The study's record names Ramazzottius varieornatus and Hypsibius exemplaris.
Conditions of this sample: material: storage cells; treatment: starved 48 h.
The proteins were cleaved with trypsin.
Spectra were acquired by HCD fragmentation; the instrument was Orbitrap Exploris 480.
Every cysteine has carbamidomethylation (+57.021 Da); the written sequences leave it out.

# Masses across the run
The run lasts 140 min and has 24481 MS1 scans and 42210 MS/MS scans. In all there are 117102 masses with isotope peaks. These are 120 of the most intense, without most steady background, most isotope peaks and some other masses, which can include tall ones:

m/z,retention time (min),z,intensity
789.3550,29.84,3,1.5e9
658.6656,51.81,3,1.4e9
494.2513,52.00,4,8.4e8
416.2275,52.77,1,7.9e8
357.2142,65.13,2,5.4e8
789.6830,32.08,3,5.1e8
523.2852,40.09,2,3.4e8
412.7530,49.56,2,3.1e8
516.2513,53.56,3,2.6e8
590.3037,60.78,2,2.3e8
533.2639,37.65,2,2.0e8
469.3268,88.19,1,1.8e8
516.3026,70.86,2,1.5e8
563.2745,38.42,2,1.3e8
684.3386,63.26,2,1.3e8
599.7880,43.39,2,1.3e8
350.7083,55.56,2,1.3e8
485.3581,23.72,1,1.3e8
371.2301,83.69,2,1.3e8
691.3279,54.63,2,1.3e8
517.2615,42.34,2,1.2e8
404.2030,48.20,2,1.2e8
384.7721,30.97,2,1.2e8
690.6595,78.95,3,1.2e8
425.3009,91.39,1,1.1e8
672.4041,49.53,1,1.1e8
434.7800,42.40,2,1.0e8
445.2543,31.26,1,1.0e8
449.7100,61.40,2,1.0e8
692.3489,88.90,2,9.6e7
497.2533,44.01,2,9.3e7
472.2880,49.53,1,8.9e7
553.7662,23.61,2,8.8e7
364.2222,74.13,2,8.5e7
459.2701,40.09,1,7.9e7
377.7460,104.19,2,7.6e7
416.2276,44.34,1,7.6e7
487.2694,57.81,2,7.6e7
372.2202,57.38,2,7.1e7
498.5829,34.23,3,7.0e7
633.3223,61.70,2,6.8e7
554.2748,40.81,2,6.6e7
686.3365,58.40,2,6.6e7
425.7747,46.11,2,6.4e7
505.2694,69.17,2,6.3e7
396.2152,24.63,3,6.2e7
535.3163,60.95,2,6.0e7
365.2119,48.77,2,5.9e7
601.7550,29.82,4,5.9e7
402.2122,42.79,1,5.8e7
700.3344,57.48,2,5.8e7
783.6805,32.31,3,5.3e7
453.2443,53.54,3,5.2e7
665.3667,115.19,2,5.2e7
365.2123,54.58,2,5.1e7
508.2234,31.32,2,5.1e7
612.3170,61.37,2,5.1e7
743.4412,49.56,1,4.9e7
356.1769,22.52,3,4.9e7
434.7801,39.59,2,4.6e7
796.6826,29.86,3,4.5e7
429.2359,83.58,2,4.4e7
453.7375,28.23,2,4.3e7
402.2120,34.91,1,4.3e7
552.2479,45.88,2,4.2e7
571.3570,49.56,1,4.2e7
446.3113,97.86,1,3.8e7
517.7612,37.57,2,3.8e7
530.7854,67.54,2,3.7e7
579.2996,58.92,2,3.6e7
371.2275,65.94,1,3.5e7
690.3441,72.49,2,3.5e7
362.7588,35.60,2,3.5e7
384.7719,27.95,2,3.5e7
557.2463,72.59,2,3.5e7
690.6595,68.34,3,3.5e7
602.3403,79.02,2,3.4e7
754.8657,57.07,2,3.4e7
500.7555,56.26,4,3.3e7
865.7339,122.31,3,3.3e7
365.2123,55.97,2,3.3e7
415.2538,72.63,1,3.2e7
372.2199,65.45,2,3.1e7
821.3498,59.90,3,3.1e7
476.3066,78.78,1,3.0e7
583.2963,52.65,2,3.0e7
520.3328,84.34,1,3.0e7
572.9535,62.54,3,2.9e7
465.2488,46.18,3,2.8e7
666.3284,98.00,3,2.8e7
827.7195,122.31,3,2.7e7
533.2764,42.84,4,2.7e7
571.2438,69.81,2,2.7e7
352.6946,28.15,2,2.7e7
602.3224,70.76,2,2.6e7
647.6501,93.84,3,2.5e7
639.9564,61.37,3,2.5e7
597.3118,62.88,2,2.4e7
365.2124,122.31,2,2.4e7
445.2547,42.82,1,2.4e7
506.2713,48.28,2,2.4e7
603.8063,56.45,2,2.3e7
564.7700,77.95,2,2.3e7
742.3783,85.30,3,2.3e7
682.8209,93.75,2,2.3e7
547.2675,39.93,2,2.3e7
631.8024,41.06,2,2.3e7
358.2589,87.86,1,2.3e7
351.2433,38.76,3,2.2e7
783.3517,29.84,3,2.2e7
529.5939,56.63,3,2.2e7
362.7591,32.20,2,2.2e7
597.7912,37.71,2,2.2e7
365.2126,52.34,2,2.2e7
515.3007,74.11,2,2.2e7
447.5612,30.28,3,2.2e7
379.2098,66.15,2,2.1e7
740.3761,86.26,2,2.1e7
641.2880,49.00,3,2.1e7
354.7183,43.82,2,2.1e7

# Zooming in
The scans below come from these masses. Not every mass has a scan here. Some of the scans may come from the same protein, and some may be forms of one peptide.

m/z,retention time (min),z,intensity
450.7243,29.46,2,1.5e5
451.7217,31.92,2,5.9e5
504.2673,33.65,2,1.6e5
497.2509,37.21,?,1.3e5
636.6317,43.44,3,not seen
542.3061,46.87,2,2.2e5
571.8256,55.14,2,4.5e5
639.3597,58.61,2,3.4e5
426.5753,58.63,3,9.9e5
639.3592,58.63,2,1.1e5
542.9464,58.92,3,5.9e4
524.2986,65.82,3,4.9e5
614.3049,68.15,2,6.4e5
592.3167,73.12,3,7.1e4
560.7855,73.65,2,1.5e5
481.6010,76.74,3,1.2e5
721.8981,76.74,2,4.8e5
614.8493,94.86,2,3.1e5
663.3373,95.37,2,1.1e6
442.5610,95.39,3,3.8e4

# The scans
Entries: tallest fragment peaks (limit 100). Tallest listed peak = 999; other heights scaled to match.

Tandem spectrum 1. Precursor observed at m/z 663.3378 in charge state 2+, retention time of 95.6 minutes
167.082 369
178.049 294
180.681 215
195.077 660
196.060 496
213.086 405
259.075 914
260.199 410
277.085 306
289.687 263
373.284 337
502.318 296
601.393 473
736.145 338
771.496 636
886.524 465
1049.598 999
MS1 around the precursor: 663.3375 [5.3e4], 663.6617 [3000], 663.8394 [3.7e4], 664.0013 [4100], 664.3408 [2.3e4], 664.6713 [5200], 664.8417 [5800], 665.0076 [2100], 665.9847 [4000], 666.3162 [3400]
Hits:
- EM[Oxidation]YDGIVELIK (prob. 0.99)
Ions assigned: y2+ (260.199); y3+ (373.284); y4+ (502.318); y5+ (601.393); y7+ (771.496); y8+ (886.524); y9+ (1049.598); b2+ (277.085); b2-CH4SO+ (213.086); b2-H2O+ (259.075)

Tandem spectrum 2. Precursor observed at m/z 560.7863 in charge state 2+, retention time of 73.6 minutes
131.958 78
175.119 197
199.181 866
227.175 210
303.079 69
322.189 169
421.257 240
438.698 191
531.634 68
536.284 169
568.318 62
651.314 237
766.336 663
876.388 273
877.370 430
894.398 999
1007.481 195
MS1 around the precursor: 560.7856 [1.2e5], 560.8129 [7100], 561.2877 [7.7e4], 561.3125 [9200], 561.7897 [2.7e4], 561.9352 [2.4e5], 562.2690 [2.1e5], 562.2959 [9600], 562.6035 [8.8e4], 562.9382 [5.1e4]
Hits:
- LLQDDDVFR (prob. 0.99)
Ions assigned: y1+ (175.119); y2+ (322.189); y3+ (421.257); y4+ (536.284); y5+ (651.314); y6+ (766.336); y7+ (894.398); y8+ (1007.481); b2+ (227.175); y7-H2O+ (876.388); y7-NH3+ (877.370); y7-H2O++ (438.698); a2+ (199.181)

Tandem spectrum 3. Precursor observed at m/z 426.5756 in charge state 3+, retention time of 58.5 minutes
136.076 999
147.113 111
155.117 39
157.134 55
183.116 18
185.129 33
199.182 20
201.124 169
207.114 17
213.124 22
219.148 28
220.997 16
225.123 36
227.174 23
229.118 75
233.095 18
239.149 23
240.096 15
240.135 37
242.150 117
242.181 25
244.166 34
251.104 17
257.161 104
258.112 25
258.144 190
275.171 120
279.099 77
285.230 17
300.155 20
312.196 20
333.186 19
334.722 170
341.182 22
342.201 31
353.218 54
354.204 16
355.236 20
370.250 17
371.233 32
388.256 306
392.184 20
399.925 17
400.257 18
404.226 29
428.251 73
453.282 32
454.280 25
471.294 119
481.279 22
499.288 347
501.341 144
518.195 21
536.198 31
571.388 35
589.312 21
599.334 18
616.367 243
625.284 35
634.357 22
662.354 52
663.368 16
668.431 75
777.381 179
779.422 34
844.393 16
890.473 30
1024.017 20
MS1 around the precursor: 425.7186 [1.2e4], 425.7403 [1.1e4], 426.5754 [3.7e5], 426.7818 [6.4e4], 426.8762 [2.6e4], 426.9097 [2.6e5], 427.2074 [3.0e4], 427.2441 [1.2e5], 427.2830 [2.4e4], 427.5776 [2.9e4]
Hits:
- KIEGAYDILQK (prob. 0.99)
Ions assigned: y1+ (147.113); y2+ (275.171); y3+ (388.256); y4+ (501.341); y5+ (616.367); y6+ (779.422); b3+ (371.233); b4+ (428.251); b5+ (499.288); b6+ (662.354); b7+ (777.381); b8+ (890.473); y2-H2O+ (257.161); y2-NH3+ (258.144); y5-NH3+ (599.334); b3-H2O+ (353.218); b3-NH3+ (354.204); b5-H2O+ (481.279); a4+ (400.257); a5+ (471.294); a6+ (634.357); int. IL-CO (199.182); int. DI-CO (201.124); int. IL (227.174); int. DI (229.118); int. LQ (242.150); int. YD-CO (251.104); int. YD (279.099); int. IEG (300.155); int. DIL (342.201); int. ILQ (355.236); int. YDI (392.184); immonium Y (136.076)

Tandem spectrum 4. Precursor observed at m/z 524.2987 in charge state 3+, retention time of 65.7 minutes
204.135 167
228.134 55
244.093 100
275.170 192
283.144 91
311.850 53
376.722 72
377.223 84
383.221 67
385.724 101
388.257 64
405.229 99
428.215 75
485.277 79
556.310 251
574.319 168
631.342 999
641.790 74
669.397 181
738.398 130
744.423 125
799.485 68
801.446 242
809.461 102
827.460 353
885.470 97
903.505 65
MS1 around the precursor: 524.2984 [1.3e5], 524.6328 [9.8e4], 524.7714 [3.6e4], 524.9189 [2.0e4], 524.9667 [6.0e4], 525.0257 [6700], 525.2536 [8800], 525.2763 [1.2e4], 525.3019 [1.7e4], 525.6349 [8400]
Hits:
- KVQEALTGLGGELAGK (prob. 0.99)
Ions assigned: y2+ (204.135); y3+ (275.170); y4+ (388.257); y6+ (574.319); y7+ (631.342); y8+ (744.423); y9+ (801.446); b4+ (485.277); b5+ (556.310); b6+ (669.397); b7++ (385.724); b8+ (827.460); y10-NH3+ (885.470); b7-H2O++ (376.722); b8-H2O+ (809.461); b8-H2O++ (405.229); int. VQ (228.134); int. GGE (244.093); int. VQEA (428.215)

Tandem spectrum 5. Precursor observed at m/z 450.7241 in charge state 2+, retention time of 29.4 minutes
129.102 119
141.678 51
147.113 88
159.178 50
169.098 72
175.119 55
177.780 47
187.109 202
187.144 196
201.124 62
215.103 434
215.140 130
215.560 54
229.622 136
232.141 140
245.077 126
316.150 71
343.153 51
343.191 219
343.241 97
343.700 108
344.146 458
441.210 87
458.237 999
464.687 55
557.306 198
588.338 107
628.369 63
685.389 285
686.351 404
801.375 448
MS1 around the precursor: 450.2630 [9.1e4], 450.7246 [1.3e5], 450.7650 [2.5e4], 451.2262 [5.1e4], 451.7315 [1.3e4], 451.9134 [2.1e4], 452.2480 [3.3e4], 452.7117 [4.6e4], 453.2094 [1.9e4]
Hits:
- VDEVPEGR (prob. 0.99)
Ions assigned: y1+ (175.119); y2+ (232.141); y4+ (458.237); y4++ (229.622); y5+ (557.306); y6+ (686.351); y7+ (801.375); b2+ (215.103); b3+ (344.146); y4-NH3+ (441.210); a2+ (187.109); a3+ (316.150); int. DE (245.077)

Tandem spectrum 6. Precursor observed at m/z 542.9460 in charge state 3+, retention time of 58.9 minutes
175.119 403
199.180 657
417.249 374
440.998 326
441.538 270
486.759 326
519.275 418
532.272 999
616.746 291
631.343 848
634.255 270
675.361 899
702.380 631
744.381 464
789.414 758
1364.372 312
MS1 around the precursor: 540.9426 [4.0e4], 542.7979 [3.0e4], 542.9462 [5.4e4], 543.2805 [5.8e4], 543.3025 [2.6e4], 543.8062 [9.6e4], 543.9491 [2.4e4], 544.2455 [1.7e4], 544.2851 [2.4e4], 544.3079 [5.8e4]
Hits:
- HPQGVVGYSAVDIER (prob. 0.99)
Ions assigned: y1+ (175.119); y3+ (417.249); y4+ (532.272); y5+ (631.343); y6+ (702.380); y7+ (789.414); b5+ (519.275); b7+ (675.361)

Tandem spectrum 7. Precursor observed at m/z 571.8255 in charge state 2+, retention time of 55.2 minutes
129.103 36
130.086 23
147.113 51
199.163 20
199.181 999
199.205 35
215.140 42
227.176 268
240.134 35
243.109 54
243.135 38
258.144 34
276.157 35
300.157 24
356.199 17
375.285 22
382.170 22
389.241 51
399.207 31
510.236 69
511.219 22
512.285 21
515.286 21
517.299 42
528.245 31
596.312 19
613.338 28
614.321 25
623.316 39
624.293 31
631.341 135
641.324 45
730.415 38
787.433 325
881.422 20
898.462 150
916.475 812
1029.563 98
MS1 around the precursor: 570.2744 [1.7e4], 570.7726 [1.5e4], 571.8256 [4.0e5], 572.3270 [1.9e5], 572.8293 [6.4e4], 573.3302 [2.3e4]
Hits:
- LIEGVNQIEK (prob. 0.99)
Ions assigned: y1+ (147.113); y2+ (276.157); y3+ (389.241); y4+ (517.299); y5+ (631.341); y6+ (730.415); y7+ (787.433); y8+ (916.475); y9+ (1029.563); y9++ (515.286); b2+ (227.176); y1-H2O+ (129.103); y1-NH3+ (130.086); y2-H2O+ (258.144); y5-H2O+ (613.338); y5-NH3+ (614.321); y8-H2O+ (898.462); a2+ (199.181); int. IE-CO (215.140); int. NQ (243.109); int. IE (243.135); int. IEG (300.157)

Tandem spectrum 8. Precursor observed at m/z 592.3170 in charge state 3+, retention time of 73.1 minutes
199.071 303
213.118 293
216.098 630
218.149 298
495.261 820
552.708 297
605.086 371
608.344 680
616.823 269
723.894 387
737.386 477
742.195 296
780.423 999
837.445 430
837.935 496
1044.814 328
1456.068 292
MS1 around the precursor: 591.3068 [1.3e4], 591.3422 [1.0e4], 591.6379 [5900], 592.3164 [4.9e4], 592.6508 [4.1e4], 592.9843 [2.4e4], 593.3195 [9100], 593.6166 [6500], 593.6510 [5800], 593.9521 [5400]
Hits:
- TNLDRPVELELYNAK (prob. 0.99)
Ions assigned: y2+ (218.149); y4+ (495.261); y5+ (608.344); y6+ (737.386); y12++ (723.894); y13++ (780.423); y14++ (837.445); b2+ (216.098); b2-NH3+ (199.071)

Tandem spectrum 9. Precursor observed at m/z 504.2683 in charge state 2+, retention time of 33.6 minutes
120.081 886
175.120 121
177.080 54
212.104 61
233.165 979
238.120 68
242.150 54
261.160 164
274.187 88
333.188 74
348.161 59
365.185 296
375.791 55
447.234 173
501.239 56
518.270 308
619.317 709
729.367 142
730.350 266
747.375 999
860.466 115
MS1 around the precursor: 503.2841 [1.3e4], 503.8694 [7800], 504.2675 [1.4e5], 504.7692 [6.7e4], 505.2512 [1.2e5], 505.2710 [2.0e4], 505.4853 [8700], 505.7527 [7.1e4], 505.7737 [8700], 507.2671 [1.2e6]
Hits:
- FLQTANASR (prob. 0.99)
Ions assigned: y1+ (175.120); y3+ (333.188); y4+ (447.234); y5+ (518.270); y6+ (619.317); y7+ (747.375); y8+ (860.466); b2+ (261.160); y5-NH3+ (501.239); y7-NH3+ (730.350); y7-H2O++ (365.185); b7-NH3+ (729.367); a2+ (233.165); int. LQ (242.150); immonium F (120.081)

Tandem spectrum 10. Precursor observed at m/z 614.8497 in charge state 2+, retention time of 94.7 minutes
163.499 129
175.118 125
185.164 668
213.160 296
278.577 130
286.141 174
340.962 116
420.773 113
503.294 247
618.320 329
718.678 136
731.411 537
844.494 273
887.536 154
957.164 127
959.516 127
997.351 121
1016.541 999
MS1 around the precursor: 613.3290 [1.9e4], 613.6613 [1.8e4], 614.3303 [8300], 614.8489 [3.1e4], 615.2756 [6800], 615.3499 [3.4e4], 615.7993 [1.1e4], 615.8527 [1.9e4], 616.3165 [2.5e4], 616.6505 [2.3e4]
Hits:
- VLGDILDLQSR (prob. 0.99)
Ions assigned: y1+ (175.118); y4+ (503.294); y5+ (618.320); y6+ (731.411); y7+ (844.494); y8+ (959.516); y9+ (1016.541); b2+ (213.160); a2+ (185.164); int. LGD (286.141)

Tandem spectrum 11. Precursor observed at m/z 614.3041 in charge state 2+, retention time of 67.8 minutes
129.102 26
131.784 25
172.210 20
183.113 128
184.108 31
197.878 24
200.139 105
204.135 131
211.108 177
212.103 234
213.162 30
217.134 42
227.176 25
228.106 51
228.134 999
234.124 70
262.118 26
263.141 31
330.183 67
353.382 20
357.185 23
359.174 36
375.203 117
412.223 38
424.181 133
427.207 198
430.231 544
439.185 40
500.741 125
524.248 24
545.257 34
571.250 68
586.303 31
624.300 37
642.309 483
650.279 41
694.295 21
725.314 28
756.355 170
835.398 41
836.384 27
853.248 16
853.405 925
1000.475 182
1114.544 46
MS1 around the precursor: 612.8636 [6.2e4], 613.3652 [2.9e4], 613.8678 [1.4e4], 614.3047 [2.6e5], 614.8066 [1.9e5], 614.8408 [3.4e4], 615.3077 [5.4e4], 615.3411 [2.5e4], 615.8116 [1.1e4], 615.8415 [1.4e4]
Hits:
- LNFPNPDPEGK (prob. 0.99)
Ions assigned: y2+ (204.135); y4+ (430.231); y5+ (545.257); y6+ (642.309); y7+ (756.355); y8+ (853.405); y8++ (427.207); y9+ (1000.475); y9++ (500.741); b2+ (228.134); b3+ (375.203); b5+ (586.303); y1-H2O+ (129.102); y4-H2O+ (412.223); y6-H2O+ (624.300); y8-H2O+ (835.398); y8-NH3+ (836.384); b2-NH3+ (211.108); a2+ (200.139); int. PN-CO (184.108); int. PN (212.103); int. NF-CO (234.124); int. NF (262.118); int. NFP (359.174); int. PNPD (424.181); int. PDPE (439.185); int. PNPDPE (650.279)

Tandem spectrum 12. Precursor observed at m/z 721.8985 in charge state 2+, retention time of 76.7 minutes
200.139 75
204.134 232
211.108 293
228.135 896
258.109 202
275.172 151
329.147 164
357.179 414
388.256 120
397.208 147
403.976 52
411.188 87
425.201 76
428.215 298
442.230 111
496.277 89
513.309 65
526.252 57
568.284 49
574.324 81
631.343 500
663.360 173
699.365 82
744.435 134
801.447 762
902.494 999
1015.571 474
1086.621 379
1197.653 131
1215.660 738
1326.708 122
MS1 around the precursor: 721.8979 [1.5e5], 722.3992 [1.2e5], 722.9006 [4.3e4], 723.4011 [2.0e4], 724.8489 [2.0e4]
Relative to scan 4, the neutral mass is about 128.09 Da lighter. Recurring here: that scan's y2+, y3+, y4+, y6+, y7+, y8+ and y9+. Moved by the same mass: that scan's b4+ to 357.179 (b3+ here), b5+ to 428.215 (b4+ here), b8+ to 699.365 (b7+ here).
Hits:
- VQEALTGLGGELAGK (prob. 0.99)
Ions assigned: y2+ (204.134); y3+ (275.172); y4+ (388.256); y6+ (574.324); y7+ (631.343); y8+ (744.435); y9+ (801.447); y10+ (902.494); y11+ (1015.571); y12+ (1086.621); y13+ (1215.660); b2+ (228.135); b3+ (357.179); b4+ (428.215); b7+ (699.365); y13-H2O+ (1197.653); y14-NH3+ (1326.708); y14-H2O++ (663.360); b2-NH3+ (211.108); b4-NH3+ (411.188); a2+ (200.139); int. QE (258.109); int. QEA (329.147); int. QEAL (442.230)

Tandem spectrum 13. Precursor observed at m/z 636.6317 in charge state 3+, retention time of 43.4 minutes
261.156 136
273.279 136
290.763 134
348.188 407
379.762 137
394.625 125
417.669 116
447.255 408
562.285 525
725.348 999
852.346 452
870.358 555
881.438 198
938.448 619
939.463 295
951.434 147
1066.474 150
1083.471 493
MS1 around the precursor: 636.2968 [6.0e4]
Hits:
- GTAGEHSETVGGVYDVSNK as its M+1 isotope (prob. 0.99)
Ions assigned: y2+ (261.156); y3+ (348.188); y4+ (447.255); y5+ (562.285); y6+ (725.348); y8+ (881.438); b9+ (870.358); b12+ (1083.471); b9-H2O+ (852.346)

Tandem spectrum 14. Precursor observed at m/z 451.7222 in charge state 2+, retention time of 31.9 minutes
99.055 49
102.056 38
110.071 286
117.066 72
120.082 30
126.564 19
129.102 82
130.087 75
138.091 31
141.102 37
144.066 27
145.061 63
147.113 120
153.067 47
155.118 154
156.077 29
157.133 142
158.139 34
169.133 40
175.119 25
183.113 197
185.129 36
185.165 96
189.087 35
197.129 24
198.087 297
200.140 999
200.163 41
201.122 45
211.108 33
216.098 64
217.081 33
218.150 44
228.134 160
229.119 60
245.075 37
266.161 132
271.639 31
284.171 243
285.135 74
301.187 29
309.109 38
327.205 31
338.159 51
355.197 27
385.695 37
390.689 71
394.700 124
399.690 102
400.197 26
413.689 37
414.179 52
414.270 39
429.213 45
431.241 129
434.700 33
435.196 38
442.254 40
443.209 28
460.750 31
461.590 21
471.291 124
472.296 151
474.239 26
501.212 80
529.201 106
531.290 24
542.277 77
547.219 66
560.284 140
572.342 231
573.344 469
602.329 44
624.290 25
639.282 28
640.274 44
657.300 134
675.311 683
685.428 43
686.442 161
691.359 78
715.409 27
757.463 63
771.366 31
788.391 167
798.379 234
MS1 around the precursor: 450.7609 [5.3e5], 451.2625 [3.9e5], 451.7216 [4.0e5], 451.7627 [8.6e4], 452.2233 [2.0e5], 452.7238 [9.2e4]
Hits:
- NLDEFHK (prob. 0.98)
Ions assigned: y1+ (147.113); y2+ (284.171); y3+ (431.241); y4+ (560.284); y5+ (675.311); y5++ (338.159); y6+ (788.391); y6++ (394.700); b2+ (228.134); y1-H2O+ (129.102); y1-NH3+ (130.087); y2-H2O+ (266.161); y4-H2O+ (542.277); y4-H2O++ (271.639); y5-H2O+ (657.300); y6-NH3+ (771.366); y6-H2O++ (385.695); b2-NH3+ (211.108); a2+ (200.140); parent-NH3++ (443.209); int. LD-CO (201.122); int. DE-CO (217.081); int. LD (229.119); int. DE (245.075); int. FH (285.135); int. EFH (414.179); int. DEFH (529.201); immonium E (102.056); immonium H (110.071); immonium F (120.082)
Probably co-isolated: GSAITGPVAK (2+, m/z 450.76): b2+ (145.061); b3+ (216.098); y2+ (218.150); y4+ (414.270); y5+ (471.291); y6+ (572.342); y7+ (685.428)

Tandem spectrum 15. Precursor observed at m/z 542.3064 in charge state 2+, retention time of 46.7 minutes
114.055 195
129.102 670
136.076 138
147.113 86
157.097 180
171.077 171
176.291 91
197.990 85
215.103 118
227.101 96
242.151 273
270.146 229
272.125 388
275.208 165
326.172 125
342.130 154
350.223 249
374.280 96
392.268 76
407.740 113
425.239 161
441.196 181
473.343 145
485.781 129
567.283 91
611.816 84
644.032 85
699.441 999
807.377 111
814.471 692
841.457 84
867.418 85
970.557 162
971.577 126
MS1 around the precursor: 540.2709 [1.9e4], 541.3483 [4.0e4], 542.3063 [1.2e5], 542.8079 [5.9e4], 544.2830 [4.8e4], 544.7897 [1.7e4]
Hits:
- [Acetyl]-AGVDPEVVKK (prob. 0.99)
Ions assigned: y1+ (147.113); y2+ (275.208); y3+ (374.280); y4+ (473.343); y6+ (699.441); y6++ (350.223); y7+ (814.471); y7++ (407.740); y9+ (970.557); y9++ (485.781); b1+ (114.055); b2+ (171.077); b3+ (270.146); y1-H2O+ (129.102); a3+ (242.151); int. GV (157.097); int. VD (215.103); int. PE (227.101); int. GVD (272.125); int. PEV (326.172); int. DPE (342.130); int. PEVV (425.239); int. VDPE (441.196)

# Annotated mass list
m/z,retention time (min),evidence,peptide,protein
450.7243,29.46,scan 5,VDEVPEGR,General stress protein 69 (A0A1W0X3S5)
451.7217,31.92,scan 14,NLDEFHK,arginine kinase (A0A1W0XFD3)
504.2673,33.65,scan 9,FLQTANASR,arginine kinase (A0A1W0XFD3)
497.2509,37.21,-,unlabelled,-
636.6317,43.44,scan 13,GTAGEHSETVGGVYDVSNK as its M+1 isotope,a variant or close relative of arginine kinase (A0A1W0XFD3)
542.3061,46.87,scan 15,[Acetyl]-AGVDPEVVKK,arginine kinase (A0A1W0XFD3)
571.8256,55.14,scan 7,LIEGVNQIEK,arginine kinase (A0A1W0XFD3)
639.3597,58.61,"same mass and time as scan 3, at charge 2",KIEGAYDILQK,arginine kinase (A0A1W0XFD3)
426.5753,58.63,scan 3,KIEGAYDILQK,arginine kinase (A0A1W0XFD3)
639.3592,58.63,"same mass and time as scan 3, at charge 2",KIEGAYDILQK,arginine kinase (A0A1W0XFD3)
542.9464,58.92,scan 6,HPQGVVGYSAVDIER,General stress protein 69 (A0A1W0X3S5)
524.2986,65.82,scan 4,KVQEALTGLGGELAGK,arginine kinase (A0A1W0XFD3)
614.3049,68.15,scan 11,LNFPNPDPEGK,arginine kinase (A0A1W0XFD3)
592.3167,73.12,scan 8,TNLDRPVELELYNAK,Golgi reassembly-stacking protein 2 (A0A1W0WV61)
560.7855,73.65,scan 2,LLQDDDVFR,Golgi reassembly-stacking protein 2 (A0A1W0WV61)
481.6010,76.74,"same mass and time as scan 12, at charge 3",VQEALTGLGGELAGK,arginine kinase (A0A1W0XFD3)
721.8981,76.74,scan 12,VQEALTGLGGELAGK,arginine kinase (A0A1W0XFD3)
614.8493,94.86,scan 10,VLGDILDLQSR,General stress protein 69 (A0A1W0X3S5)
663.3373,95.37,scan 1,EM[Oxidation]YDGIVELIK,arginine kinase (A0A1W0XFD3)
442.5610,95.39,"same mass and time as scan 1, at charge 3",EM[Oxidation]YDGIVELIK,arginine kinase (A0A1W0XFD3)

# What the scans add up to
- Scans 1, 3, 4, 7, 9, 11, 12, 13, 14 and 15: 10 peptides of arginine kinase (BV898_00233, A0A1W0XFD3) or of its close relatives.
- Scans 2 and 8: 2 peptides of Golgi reassembly-stacking protein 2 (BV898_06953, A0A1W0WV61). These scans cover residues 48-56 and 61-75 of its 563 residues.
- Scans 5, 6 and 10: 3 peptides of General stress protein 69 (BV898_03923, A0A1W0X3S5). These scans cover residues 67-77, 91-105 and 219-226 of its 338 residues.